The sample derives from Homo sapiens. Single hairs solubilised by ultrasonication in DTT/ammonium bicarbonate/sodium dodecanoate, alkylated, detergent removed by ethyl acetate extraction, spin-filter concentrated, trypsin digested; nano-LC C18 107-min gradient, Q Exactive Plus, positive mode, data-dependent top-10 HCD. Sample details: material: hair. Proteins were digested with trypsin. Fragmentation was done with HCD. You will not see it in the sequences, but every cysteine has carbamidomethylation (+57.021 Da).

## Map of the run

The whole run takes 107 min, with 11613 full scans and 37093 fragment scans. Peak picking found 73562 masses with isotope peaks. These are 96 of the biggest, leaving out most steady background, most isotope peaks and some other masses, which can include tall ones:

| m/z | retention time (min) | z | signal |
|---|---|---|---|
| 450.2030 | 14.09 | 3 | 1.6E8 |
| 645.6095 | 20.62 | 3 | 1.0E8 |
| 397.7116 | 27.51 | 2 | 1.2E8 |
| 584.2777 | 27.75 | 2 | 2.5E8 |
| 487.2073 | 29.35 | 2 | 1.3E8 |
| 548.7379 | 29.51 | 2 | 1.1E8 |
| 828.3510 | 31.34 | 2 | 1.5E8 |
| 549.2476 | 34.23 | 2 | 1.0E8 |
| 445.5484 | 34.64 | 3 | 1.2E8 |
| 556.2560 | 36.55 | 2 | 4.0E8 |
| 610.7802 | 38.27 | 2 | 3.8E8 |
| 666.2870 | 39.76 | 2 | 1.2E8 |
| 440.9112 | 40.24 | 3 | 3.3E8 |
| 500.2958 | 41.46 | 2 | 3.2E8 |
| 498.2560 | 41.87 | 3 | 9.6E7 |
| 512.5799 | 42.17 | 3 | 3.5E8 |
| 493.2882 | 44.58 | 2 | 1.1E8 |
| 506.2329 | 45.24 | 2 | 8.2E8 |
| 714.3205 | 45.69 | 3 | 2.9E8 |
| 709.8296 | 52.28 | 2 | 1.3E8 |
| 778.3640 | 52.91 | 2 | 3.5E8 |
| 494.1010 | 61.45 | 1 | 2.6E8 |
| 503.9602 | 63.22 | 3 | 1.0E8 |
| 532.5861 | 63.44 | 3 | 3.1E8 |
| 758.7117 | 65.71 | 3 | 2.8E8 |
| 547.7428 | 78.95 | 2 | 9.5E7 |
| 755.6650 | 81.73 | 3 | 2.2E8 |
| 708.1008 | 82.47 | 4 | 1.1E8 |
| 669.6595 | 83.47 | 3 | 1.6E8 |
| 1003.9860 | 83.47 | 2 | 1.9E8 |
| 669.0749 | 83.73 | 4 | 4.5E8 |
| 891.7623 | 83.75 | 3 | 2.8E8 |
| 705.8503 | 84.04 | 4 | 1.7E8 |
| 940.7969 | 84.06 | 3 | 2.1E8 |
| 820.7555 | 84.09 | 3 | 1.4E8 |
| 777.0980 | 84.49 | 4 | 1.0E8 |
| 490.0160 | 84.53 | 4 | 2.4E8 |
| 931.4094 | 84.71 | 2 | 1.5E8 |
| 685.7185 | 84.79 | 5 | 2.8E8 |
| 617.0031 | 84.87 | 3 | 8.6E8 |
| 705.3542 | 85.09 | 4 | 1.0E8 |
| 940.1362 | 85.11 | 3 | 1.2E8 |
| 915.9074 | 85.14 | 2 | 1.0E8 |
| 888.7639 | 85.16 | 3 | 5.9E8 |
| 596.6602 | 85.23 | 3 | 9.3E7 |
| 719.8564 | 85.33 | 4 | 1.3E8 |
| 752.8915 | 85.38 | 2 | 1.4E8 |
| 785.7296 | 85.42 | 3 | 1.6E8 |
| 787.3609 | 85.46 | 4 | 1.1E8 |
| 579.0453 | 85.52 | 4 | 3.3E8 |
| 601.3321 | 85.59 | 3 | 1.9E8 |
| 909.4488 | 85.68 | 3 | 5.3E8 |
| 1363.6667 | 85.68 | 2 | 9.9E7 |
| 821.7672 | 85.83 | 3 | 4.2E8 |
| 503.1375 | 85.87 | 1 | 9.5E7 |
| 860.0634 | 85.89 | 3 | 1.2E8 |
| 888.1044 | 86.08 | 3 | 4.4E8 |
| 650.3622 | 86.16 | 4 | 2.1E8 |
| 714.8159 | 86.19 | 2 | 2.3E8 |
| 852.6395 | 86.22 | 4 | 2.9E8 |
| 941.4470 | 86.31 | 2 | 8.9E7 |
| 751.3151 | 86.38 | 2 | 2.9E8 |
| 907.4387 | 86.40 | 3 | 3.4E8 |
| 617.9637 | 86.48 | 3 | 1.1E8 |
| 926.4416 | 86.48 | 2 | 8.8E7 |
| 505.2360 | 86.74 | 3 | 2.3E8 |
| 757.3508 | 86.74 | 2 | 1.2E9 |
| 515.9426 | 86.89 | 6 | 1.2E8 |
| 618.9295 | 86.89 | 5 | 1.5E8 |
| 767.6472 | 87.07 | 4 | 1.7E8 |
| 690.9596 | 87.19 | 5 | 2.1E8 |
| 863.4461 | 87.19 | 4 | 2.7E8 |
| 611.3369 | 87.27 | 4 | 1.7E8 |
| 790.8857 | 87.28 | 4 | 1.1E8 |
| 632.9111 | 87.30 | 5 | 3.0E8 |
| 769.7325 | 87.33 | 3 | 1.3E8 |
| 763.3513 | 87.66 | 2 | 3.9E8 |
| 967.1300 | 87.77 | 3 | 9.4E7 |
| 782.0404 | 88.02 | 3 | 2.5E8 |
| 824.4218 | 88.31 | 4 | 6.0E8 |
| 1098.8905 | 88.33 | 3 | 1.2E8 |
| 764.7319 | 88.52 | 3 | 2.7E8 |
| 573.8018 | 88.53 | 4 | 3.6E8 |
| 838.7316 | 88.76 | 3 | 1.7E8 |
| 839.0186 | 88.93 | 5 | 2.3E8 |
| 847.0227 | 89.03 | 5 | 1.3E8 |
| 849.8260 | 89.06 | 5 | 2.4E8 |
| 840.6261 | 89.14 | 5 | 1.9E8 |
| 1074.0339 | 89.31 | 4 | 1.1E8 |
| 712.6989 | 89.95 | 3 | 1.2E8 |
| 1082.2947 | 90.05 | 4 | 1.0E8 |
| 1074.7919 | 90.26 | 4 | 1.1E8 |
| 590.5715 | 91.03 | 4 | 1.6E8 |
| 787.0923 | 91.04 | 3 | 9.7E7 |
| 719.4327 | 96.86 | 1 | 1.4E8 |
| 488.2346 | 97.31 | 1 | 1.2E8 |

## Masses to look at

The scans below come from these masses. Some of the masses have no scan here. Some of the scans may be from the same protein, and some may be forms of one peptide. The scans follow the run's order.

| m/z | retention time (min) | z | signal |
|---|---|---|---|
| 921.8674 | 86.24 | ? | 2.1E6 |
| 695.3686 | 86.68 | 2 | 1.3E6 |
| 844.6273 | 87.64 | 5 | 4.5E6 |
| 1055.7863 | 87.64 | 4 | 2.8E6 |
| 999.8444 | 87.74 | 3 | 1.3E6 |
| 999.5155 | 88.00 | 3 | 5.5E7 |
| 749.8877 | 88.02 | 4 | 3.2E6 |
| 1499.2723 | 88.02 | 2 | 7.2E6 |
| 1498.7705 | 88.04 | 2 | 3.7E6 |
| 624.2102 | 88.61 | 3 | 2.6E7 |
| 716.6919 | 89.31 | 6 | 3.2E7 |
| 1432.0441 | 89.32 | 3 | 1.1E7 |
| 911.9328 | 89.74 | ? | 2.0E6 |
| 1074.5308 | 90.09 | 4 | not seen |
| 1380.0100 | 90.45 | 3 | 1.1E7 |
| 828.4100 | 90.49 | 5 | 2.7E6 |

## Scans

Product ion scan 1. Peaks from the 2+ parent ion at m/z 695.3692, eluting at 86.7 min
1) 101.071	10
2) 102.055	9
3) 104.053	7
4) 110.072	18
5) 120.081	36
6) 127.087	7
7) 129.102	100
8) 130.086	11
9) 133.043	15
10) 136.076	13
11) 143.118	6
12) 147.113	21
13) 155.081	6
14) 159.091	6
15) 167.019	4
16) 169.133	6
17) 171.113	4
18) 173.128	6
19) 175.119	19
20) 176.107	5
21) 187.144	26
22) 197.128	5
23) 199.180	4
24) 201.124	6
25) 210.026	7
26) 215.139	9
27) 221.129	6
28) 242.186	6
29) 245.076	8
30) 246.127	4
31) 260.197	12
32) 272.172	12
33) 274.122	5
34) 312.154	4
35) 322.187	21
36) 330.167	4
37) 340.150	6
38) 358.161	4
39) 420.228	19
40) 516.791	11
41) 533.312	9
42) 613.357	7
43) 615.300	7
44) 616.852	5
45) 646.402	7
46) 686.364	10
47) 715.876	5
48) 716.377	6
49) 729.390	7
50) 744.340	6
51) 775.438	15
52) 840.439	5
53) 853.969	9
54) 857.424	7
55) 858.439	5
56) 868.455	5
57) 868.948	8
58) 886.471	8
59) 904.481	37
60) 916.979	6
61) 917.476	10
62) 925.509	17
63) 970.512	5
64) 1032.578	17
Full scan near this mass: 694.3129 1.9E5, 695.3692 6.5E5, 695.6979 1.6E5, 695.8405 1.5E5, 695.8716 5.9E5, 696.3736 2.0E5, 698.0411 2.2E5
Sequence: ESLREELICLK
Probability: 0.90
Other candidates: none
Assigned peaks:
129.102,y1-H2O+
904.481,y7+
147.113,y1+
420.228,y3+
775.438,y6+
133.043,imm(C(cam))
260.197,y2+
130.086,y1-NH3+
686.364,precursor-H2O++
533.312,y4+
102.055,a1+
886.471,y7-H2O+
646.402,y5+
242.186,y2-H2O+
970.512,b8+
330.167,b3+
312.154,b3-H2O+

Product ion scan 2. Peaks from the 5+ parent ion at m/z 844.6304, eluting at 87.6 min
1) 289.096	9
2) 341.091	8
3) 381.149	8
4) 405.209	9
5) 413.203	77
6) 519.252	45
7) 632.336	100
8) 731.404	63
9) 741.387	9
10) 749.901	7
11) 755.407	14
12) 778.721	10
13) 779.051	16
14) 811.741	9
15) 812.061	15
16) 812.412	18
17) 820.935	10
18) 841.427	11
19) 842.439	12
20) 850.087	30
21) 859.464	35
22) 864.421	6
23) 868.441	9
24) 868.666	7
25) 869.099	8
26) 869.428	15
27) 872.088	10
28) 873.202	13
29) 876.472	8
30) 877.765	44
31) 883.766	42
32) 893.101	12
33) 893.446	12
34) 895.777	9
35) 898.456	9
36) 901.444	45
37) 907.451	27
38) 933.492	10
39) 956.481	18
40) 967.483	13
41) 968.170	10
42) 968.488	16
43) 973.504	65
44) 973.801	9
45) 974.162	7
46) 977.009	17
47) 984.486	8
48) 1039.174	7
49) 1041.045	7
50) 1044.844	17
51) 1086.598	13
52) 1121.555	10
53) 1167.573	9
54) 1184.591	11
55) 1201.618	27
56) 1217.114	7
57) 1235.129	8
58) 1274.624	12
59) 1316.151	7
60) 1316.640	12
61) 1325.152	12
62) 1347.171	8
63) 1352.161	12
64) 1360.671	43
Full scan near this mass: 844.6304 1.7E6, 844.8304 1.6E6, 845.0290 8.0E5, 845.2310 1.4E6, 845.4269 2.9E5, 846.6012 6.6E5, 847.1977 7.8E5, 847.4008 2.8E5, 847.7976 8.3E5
Sequence: NHEEEVNTLRSQLGDRLNVEVDTAPTVDLNQVLNETR as its M+1 isotope
Probability: 0.90
Other candidates: none
Assigned peaks:
632.336,y5+
413.203,int(PTVD)
973.504,y8+
731.404,y6+
519.252,y4+
1360.671,b24++
883.766,b23+++
859.464,y7+
850.087,b22+++
1201.618,y10+
907.451,b24+++
956.481,y8-NH3+
1044.844,b28+++
779.051,b20+++ isotope
1086.598,y9+
1316.640,b23-NH3++
1352.161,b24-NH3++
842.439,y7-NH3+
893.446,y16++
1274.624,b22++
1325.152,b23++
1184.591,y10-NH3+
778.721,b20+++
405.209,y3+
811.741,b21+++
1167.573,b20++
741.387,y13-NH3++
381.149,b3+
749.901,y13++
1217.114,b21++
1316.151,b23-H2O++

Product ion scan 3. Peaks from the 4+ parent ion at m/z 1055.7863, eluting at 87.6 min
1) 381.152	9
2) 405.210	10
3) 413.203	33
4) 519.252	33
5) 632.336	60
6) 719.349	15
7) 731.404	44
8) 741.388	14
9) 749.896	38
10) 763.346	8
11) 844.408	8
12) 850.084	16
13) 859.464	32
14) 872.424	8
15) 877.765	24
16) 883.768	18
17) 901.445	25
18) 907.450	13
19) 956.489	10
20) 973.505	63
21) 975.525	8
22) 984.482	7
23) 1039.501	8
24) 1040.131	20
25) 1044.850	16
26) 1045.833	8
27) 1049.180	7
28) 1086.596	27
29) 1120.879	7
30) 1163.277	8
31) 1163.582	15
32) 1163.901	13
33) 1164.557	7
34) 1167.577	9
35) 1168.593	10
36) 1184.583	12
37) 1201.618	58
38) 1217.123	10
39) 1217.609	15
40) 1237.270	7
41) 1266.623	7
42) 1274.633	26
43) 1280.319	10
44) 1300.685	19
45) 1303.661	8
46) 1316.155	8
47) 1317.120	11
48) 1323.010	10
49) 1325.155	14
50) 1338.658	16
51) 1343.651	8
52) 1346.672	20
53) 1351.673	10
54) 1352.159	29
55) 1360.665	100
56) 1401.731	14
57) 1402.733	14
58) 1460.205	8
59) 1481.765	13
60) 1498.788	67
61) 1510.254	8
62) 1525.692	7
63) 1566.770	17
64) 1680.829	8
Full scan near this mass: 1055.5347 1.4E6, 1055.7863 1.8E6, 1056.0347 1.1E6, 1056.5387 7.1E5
Sequence: NHEEEVNTLRSQLGDRLNVEVDTAPTVDLNQVLNETR as its M+2 isotope
Probability: 0.99
Other candidates: none
Assigned peaks:
1360.665,b24++
1498.788,y13+
973.505,y8+
632.336,y5+
1201.618,y10+
731.404,y6+
749.896,y13++
519.252,y4+
413.203,int(PTVD)
859.464,y7+
1352.159,b24-NH3++
1086.596,y9+
1274.633,b22++
1300.685,y11+
883.768,b23+++
1566.770,b28++
1044.850,b28+++
850.084,b22+++
719.349,b12++
1325.155,b23++
1402.733,y12+ isotope
1401.731,y12+
741.388,y13-NH3++
907.450,b24+++
1481.765,y13-NH3+
1184.583,y10-NH3+
1351.673,b24-H2O++
405.210,y3+
1323.010,y35+++
1217.123,b21++
956.489,y8-NH3+
1167.577,b20++
381.152,b3+
1316.155,b23-H2O++

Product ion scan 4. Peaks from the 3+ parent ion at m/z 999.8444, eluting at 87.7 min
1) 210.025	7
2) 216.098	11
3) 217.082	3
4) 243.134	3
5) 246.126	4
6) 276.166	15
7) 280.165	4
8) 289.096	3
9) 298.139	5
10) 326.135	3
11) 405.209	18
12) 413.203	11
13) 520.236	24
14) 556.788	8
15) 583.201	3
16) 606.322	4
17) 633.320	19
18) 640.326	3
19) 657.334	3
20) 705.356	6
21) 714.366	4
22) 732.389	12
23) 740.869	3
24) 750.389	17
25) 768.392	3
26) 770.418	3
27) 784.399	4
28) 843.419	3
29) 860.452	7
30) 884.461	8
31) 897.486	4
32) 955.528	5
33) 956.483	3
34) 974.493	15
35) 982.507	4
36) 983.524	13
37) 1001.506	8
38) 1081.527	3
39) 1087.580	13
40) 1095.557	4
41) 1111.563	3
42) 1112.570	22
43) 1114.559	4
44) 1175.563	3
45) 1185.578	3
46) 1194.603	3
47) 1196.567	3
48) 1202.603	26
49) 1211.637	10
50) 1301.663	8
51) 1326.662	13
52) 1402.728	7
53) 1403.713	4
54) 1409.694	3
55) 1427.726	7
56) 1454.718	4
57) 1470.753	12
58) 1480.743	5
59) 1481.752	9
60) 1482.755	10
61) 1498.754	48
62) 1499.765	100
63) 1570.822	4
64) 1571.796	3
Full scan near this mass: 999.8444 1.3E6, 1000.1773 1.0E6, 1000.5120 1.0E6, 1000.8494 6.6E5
Sequence: SQLGDRLNVEVDTAPTVDLNQVLN[Deamidated]ETR
Probability: 0.99
Other candidates: none
Assigned peaks:
1499.765,y13+
1498.754,b14+
1202.603,y10+
520.236,y4+
1112.570,b10+
633.320,y5+
405.209,y3+
750.389,y13++
974.493,y8+
276.166,y2+
1087.580,y9+
1326.662,b12+
983.524,b9+
732.389,y6+
1470.753,a14+
413.203,int(PTVD)
216.098,b2+
1211.637,b11+
1482.755,y13-NH3+
556.788,b10++
1301.663,y11+
884.461,b8+
860.452,y7+
1427.726,b13+
1402.728,y12+
705.356,b13-H2O++
1480.743,b14-H2O+
955.528,a9+
606.322,b11++
714.366,b13++
1095.557,b10-NH3+
1570.822,y14+
1114.559,y20++
740.869,b14-H2O++
770.418,b7+
1194.603,b11-NH3+
956.483,y8-H2O+
1409.694,b13-H2O+
1185.578,y10-NH3+
843.419,y7-NH3+
217.082,int(DT)
657.334,b6+

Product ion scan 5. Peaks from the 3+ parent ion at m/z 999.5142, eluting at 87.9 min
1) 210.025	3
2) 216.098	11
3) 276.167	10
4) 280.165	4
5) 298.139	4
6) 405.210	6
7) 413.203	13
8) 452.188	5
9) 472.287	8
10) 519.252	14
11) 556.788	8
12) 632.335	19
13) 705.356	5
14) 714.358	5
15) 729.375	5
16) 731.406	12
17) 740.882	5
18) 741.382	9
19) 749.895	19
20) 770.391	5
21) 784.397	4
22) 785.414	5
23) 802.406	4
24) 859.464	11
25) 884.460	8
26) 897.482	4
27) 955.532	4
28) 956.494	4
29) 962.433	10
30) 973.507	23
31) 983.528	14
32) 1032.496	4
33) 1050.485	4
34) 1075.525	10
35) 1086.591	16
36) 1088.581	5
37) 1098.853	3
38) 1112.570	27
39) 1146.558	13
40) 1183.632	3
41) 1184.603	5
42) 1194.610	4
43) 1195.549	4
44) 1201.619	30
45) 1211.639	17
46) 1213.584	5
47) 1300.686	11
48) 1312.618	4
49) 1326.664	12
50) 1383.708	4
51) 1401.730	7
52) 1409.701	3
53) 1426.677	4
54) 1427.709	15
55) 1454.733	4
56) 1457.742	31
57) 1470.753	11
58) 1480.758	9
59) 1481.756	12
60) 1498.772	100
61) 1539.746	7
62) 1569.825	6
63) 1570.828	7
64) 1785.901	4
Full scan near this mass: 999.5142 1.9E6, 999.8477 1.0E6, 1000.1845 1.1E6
Against scan 4, this peptide measures about 0.99 Da lighter. Recurring here: scan 4's b10+, b10++, b11+, b12+, b13+, b13++, y2+ and y3+. Moved by the same mass: scan 4's y4+ to 519.252, y5+ to 632.335, y6+ to 731.406, y7+ to 859.464, y8+ to 973.507.
Sequence: SQLGDRLNVEVDTAPTVDLNQVLNETR
Probability: 0.99
Other candidates: none
Assigned peaks:
1498.772,precursor++
1201.619,y10+
1112.570,b10+
973.507,y8+
749.895,y13++
632.335,y5+
1211.639,b11+
1086.591,y9+
1427.709,b13+
519.252,y4+
983.528,b9+
413.203,int(PTVD)
1481.756,y13-NH3+
731.406,y6+
1326.664,b12+
216.098,b2+
859.464,y7+
1300.686,y11+
276.167,y2+
741.382,y13-NH3++
884.460,b8+
556.788,b10++
1401.730,y12+
1570.828,y14+ isotope
1569.825,y14+
405.210,y3+
785.414,y14++
705.356,b13-H2O++
714.358,b13++
1785.901,y16+
955.532,a9+
1194.610,b11-NH3+
1409.701,b13-H2O+

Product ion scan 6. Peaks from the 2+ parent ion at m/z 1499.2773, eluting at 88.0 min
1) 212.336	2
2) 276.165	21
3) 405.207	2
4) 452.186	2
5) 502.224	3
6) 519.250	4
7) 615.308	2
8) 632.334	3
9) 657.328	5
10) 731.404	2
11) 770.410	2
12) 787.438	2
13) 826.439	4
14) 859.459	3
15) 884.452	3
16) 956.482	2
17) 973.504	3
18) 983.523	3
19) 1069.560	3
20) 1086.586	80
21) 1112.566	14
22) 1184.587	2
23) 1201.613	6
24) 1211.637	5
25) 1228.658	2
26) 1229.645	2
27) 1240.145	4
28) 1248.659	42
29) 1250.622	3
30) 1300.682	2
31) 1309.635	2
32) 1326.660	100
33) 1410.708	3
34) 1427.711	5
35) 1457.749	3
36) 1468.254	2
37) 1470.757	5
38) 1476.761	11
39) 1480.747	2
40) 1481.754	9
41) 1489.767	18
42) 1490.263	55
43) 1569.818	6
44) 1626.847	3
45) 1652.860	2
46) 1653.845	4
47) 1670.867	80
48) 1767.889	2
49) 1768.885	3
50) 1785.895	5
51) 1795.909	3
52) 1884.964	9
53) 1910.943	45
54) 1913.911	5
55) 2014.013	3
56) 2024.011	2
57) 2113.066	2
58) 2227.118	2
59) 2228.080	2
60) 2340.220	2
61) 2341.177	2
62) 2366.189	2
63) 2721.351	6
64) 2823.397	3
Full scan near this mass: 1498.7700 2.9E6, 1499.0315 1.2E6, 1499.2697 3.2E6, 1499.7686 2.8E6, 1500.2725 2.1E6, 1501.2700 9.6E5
Sequence: SQLGDRLNVEVDTAPTVDLNQVLNETR as its M+1 isotope
Probability: 0.99
Other candidates: none
Assigned peaks:
1326.660,b12+
1086.586,y9+
1670.867,y15+
1490.263,precursor-NH3++
1910.943,b18+
1248.659,y22++
276.165,y2+
1489.767,precursor-H2O++
1112.566,b10+
1884.964,y17+
1481.754,y13-NH3+
1569.818,y14+
1201.613,y10+
2721.351,b25+
1785.895,y16+
1211.637,b11+
657.328,b6+
1427.711,b13+
1653.845,y15-NH3+
1240.145,y22-NH3++
519.250,y4+
632.334,y5+
1795.909,b17+
2014.013,y18+
983.523,b9+
884.452,b8+
859.459,y7+
1768.885,y16-NH3+
973.504,y8+
502.224,y4-NH3+
1309.635,b12-NH3+
731.404,y6+
405.207,y3+
1652.860,y15-H2O+
770.410,b7+
2340.220,y21+
2227.118,y20+
615.308,y5-NH3+
1480.747,b14-H2O+
1184.587,y10-NH3+
2113.066,y19+
956.482,y8-NH3+
2024.011,b19+
1767.889,y16-H2O+
1300.682,y11+

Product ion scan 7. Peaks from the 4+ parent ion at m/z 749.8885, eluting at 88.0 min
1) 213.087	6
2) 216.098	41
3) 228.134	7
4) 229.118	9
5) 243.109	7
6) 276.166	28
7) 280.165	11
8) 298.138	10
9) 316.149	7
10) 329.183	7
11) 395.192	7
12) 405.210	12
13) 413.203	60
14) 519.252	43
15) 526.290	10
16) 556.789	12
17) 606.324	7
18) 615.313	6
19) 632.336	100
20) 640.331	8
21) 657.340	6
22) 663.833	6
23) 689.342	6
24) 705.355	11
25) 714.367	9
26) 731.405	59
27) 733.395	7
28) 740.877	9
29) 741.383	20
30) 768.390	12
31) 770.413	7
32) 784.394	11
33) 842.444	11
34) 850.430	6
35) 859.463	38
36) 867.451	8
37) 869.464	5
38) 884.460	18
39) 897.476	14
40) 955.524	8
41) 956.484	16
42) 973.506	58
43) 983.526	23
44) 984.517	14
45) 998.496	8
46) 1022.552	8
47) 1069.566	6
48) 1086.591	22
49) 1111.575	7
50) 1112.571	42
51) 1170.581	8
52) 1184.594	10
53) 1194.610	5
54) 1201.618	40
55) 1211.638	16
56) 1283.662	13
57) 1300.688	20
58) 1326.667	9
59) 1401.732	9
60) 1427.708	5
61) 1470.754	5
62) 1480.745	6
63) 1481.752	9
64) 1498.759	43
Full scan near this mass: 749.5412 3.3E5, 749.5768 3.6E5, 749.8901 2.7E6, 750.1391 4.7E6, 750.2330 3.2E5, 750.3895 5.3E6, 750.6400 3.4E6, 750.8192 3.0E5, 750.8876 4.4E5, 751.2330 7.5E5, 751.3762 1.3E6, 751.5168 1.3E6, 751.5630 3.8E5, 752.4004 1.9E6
Same neutral mass as scan 5, in a different charge state and at about the same time. Shared peaks include that scan's y5+, y6+, y7+, y8+, y9+, y10+, y11+ and y12+.
Sequence: SQLGDRLNVEVDTAPTVDLNQVLNETR
Probability: 0.99
Other candidates: none
Assigned peaks:
632.336,y5+
413.203,int(PTVD)
731.405,y6+
973.506,y8+
519.252,y4+
1498.759,b14+
1112.571,b10+
216.098,b2+
1201.618,y10+
859.463,y7+
276.166,y2+
983.526,b9+
1086.591,y9+
741.383,y13-NH3++
1300.688,y11+
884.460,b8+
1211.638,b11+
956.484,y8-NH3+
1283.662,y11-NH3+
405.210,y3+
556.789,b10++
842.444,y7-NH3+
705.355,b13-H2O++
298.138,int(VDT-H2O)
1184.594,y10-NH3+
526.290,int(PTVDL)
1326.667,b12+
1481.752,b14-H2O+ isotope
1401.732,y12+
740.877,b14-H2O++
229.118,int(VE)
998.496,y18-H2O++
640.331,int(PTVDLN)
329.183,b3+
243.109,int(NQ)
770.413,b7+
316.149,int(VDT)
606.324,b11++
228.134,int(LN)
1069.566,y9-NH3+
615.313,y5-NH3+
1480.745,b14-H2O+
663.833,b12++
1470.754,a14+
1194.610,b11-NH3+
1427.708,b13+

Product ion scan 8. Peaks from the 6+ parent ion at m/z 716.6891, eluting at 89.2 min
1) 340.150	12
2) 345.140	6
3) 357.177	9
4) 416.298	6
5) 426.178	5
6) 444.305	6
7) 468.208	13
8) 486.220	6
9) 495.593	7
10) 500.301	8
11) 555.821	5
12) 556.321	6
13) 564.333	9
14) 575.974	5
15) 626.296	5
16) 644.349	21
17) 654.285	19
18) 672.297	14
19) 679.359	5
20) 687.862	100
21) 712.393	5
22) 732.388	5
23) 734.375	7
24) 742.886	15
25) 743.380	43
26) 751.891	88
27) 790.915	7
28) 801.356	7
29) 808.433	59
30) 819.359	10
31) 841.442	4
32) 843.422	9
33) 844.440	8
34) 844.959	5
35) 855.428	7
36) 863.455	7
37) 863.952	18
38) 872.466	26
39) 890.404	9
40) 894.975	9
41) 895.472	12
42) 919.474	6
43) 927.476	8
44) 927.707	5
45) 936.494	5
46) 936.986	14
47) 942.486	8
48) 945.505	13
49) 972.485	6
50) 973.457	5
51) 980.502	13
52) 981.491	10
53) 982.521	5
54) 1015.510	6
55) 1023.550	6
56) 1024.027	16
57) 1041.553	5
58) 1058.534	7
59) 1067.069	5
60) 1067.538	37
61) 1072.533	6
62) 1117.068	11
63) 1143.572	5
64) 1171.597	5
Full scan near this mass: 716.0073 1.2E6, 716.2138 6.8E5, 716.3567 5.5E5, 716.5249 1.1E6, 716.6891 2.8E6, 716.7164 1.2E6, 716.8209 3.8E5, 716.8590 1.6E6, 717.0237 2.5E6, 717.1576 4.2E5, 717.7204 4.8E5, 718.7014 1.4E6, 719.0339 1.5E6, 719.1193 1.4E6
Sequence: EVEQWFATQTEELN[Deamidated]KQVVSSSEQLQSCQAEIIELRR as its M+1 isotope
Probability: 0.55
Other candidates: EVEQWFATQTEELNKQ[Deamidated]VVSSSEQLQSCQAEIIELRR as its M+1 isotope (0.15); EVEQWFATQ[Deamidated]TEELNKQVVSSSEQLQSCQAEIIELRR as its M+1 isotope (0.15); EVEQWFATQTEELNKQVVSSSEQLQSCQAEIIELRR as its M+2 isotope (0.05)
Deamidation and a 13C precursor both add about 1 Da.
Assigned peaks, taking the likeliest candidate:
687.862,y11++
751.891,y12++
808.433,y13++
743.380,y12-NH3++
1067.538,y18++
872.466,y14++
644.349,y10++
654.285,b5-H2O+
863.952,y14-NH3++
1024.027,y17++
742.886,y12-H2O++
672.297,b5+
936.986,y15++
468.208,b4-H2O+
980.502,y16++
340.150,b3-H2O+
1117.068,y19++
819.359,b6+
564.333,y9++
890.404,b7+
357.177,int(VEQ)
500.301,y8++
801.356,b6-H2O+
863.455,y22+++
1058.534,y18-H2O++
345.140,int(SEQ)
1015.510,y17-NH3++
486.220,b4+
444.305,y3+
556.321,y4-NH3+
679.359,y11-NH3++
973.457,b8-H2O+
555.821,y9-NH3++

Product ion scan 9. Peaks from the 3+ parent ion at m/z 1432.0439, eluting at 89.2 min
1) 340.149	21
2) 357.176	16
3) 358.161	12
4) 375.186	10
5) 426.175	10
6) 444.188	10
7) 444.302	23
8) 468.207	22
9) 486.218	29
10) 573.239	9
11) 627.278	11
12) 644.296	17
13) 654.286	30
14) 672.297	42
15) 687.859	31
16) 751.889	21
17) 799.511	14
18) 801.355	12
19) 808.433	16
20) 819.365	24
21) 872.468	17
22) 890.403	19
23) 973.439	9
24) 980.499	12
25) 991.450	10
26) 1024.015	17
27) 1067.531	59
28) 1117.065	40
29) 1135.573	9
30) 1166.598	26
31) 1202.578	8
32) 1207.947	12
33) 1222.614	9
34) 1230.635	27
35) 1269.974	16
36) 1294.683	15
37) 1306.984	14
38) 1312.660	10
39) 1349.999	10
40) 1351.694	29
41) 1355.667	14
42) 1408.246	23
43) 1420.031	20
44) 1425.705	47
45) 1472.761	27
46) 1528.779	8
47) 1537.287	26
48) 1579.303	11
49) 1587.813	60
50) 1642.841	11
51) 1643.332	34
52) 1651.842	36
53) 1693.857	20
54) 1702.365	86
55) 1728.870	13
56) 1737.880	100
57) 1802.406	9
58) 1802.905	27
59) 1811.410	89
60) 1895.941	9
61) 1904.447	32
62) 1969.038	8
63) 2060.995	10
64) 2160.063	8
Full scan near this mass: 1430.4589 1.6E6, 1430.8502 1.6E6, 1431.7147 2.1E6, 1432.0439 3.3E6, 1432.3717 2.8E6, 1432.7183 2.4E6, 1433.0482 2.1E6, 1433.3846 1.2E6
Sequence: EVEQWFATQTEELNKQVVSSSEQLQSCQAEIIELRR as its M+1 isotope
Probability: 0.99
Other candidates: none
Assigned peaks:
1737.880,y30++
1811.410,y31++
1702.365,y29++
1587.813,y27++
1067.531,y18++
1425.705,precursor-H2O+++
672.297,b5+
1117.065,y19++
1651.842,y28++
1643.332,y28-NH3++
1904.447,y32++
687.859,y11++
654.286,b5-H2O+
486.218,b4+
1351.694,y23++
1472.761,y25++
1802.905,y31-NH3++
1230.635,y21++
1537.287,y26++
1166.598,y20++
819.365,b6+
1408.246,y24++
444.302,y3+
468.207,b4-H2O+
340.149,b3-H2O+
751.889,y12++
1693.857,y29-NH3++
890.403,b7+
872.468,y14++
1024.015,y17++
357.176,int(VEQ)
808.433,y13++
1294.683,y22++
1355.667,y34+++
799.511,y6+
1728.870,y30-H2O++
980.499,y16++
358.161,b3+
801.355,b6-H2O+
1579.303,y27-NH3++
1642.841,y28-H2O++
426.175,int(EQW-H2O)
1312.660,y33+++
2060.995,b17+
444.188,int(EQW)
991.450,b8+
1802.406,y31-H2O++
1895.941,y32-NH3++
973.439,b8-H2O+
1202.578,b21-NH3++
2160.063,b18+
1528.779,y26-NH3++

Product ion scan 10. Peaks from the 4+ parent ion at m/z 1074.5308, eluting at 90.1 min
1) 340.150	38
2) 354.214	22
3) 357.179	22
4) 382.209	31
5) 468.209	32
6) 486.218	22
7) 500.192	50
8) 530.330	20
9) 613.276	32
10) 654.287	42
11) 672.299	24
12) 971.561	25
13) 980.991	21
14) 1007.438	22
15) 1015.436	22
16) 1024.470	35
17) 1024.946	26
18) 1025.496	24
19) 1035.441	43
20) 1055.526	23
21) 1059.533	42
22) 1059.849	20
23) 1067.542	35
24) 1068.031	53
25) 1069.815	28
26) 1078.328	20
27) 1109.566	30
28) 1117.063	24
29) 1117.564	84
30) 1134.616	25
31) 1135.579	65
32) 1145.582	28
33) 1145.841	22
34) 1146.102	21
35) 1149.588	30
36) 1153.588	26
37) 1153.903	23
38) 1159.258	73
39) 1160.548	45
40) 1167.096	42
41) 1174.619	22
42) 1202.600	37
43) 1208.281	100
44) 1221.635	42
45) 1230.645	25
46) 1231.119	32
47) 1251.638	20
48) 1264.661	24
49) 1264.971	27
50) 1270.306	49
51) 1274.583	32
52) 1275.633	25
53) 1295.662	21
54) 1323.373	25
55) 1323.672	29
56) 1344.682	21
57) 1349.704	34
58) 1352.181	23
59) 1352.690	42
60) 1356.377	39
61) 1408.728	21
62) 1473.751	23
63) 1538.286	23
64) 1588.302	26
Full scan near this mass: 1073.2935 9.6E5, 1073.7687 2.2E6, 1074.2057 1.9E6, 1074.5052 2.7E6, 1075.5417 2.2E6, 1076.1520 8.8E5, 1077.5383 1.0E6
Sequence: unassigned

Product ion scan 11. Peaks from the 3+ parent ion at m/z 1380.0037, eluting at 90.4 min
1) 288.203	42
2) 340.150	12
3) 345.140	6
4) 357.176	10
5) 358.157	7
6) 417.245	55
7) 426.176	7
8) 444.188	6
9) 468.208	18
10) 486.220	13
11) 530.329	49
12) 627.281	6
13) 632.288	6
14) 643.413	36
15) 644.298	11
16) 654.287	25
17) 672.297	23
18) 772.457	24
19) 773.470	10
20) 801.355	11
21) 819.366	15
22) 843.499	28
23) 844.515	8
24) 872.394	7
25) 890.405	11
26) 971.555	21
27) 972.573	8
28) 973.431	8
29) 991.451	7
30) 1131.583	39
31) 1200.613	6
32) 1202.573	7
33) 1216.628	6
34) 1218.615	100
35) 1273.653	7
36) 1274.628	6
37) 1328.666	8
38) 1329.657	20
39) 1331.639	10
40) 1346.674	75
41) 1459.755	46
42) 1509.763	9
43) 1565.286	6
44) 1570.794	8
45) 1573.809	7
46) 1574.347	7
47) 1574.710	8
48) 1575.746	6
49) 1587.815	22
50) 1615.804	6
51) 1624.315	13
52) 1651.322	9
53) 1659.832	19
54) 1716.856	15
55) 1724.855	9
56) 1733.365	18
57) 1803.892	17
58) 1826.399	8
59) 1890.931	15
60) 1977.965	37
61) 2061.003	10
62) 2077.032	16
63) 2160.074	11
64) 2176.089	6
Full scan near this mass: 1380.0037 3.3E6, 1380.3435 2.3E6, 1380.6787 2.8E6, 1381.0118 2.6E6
Sequence: EVEQWFATQTEELNKQVVSSSEQLQSCQAEIIELR as its M+1 isotope
Probability: 0.99
Other candidates: none
Assigned peaks:
1218.615,y10+
1346.674,y11+
417.245,y3+
530.329,y4+
1459.755,y12+
288.203,y2+
1131.583,y9+
1977.965,y17+
643.413,y5+
843.499,y7+
654.287,b5-H2O+
772.457,y6+
672.297,b5+
1587.815,y13+
971.555,y8+
1329.657,y11-NH3+
1659.832,y29++
468.208,b4-H2O+
1733.365,y30++
1803.892,y15+
2077.032,y18+
819.366,b6+
1716.856,y14+
1890.931,y16+
486.220,b4+
1624.315,y28++
340.150,b3-H2O+
890.405,b7+
2160.074,b18+
801.355,b6-H2O+
2061.003,b17+
357.176,int(VEQ)
1509.763,y26++
1651.322,y29-NH3++
1724.855,y30-NH3++
1328.666,y11-H2O+
1826.399,y31++
973.431,b8-H2O+
1570.794,y13-NH3+
1574.710,b13-NH3+
426.176,int(EQW-H2O)
872.394,b7-H2O+
358.157,b3+
991.451,b8+
1202.573,b21-NH3++
1273.653,y22++
1565.286,y27-NH3++
1200.613,y10-H2O+
444.188,int(EQW)
2176.089,y19+
1615.804,y28-NH3++
345.140,int(SEQ)
1216.628,y21++

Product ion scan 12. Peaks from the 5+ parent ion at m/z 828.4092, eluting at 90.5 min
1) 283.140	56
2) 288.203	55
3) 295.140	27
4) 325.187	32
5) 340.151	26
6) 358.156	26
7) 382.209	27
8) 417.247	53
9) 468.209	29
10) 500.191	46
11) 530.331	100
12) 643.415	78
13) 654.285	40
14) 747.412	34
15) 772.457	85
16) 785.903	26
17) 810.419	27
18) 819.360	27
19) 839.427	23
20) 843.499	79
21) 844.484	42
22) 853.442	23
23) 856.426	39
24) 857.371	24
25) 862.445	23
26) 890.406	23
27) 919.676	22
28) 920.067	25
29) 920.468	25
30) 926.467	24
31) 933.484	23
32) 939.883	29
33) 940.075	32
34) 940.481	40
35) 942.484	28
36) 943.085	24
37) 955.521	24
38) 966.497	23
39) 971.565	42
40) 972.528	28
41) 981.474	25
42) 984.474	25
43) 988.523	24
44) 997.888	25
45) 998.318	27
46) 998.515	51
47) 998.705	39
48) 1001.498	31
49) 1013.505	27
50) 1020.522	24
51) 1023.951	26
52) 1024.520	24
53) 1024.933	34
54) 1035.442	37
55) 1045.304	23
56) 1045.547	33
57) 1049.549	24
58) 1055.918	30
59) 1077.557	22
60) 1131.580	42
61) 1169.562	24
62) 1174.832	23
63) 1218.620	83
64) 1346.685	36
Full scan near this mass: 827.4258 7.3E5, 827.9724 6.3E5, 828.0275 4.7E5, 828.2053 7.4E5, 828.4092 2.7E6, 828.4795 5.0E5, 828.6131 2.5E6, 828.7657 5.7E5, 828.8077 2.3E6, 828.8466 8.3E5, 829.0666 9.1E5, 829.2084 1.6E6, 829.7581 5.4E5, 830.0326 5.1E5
Sequence: EVEQWFATQTEELNKQVVSSSEQLQSCQAEIIELR as its M+1 isotope
Probability: 0.90
Other candidates: none
Assigned peaks:
530.331,y4+
772.457,y6+
1218.620,y10+
843.499,y7+
643.415,y5+
288.203,y2+
417.247,y3+
971.565,y8+
1131.580,y9+
654.285,b5-H2O+
1346.685,y11+
468.209,b4-H2O+
819.360,b6+
340.151,b3-H2O+
785.903,y13-NH3++
358.156,b3+
981.474,b16++
890.406,b7+

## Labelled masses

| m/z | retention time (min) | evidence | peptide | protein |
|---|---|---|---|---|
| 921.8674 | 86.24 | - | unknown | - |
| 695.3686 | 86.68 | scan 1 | ESLREELICLK | KRT34 (or a close relative) |
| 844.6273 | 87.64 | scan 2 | NHEEEVNTLRSQLGDRLNVEVDTAPTVDLNQVLNETR as its M+1 isotope | KRT34 (or a close relative) |
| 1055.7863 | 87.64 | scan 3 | NHEEEVNTLRSQLGDRLNVEVDTAPTVDLNQVLNETR as its M+2 isotope | KRT34 (or a close relative) |
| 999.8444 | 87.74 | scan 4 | SQLGDRLNVEVDTAPTVDLNQVLN[Deamidated]ETR | KRT34 (or a close relative) |
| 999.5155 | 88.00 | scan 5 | SQLGDRLNVEVDTAPTVDLNQVLNETR | KRT34 (or a close relative) |
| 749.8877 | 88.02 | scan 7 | SQLGDRLNVEVDTAPTVDLNQVLNETR | KRT34 (or a close relative) |
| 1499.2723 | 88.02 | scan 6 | SQLGDRLNVEVDTAPTVDLNQVLNETR as its M+1 isotope | KRT34 (or a close relative) |
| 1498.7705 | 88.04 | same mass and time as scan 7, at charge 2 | SQLGDRLNVEVDTAPTVDLNQVLNETR | KRT34 (or a close relative) |
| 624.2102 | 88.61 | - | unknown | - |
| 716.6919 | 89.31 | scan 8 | EVEQWFATQTEELN[Deamidated]KQVVSSSEQLQSCQAEIIELRR as its M+1 isotope (uncertain) | KRT34 (or a close relative) |
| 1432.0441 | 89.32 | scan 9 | EVEQWFATQTEELNKQVVSSSEQLQSCQAEIIELRR as its M+1 isotope | KRT34 (or a close relative) |
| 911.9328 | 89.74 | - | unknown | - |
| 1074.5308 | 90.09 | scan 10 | unknown | - |
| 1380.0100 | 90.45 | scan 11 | EVEQWFATQTEELNKQVVSSSEQLQSCQAEIIELR as its M+1 isotope | KRT34 (or a close relative) |
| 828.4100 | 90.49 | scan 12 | EVEQWFATQTEELNKQVVSSSEQLQSCQAEIIELR as its M+1 isotope | KRT34 (or a close relative) |

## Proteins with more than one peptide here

- Scans 1, 2, 3, 4, 5, 6, 7, 8, 9, 11 and 12: 5 peptides of Keratin, type I cuticular Ha4 (KRT34, O76011). These scans cover residues 181-191, 193-229 and 242-277 of its 394 residues.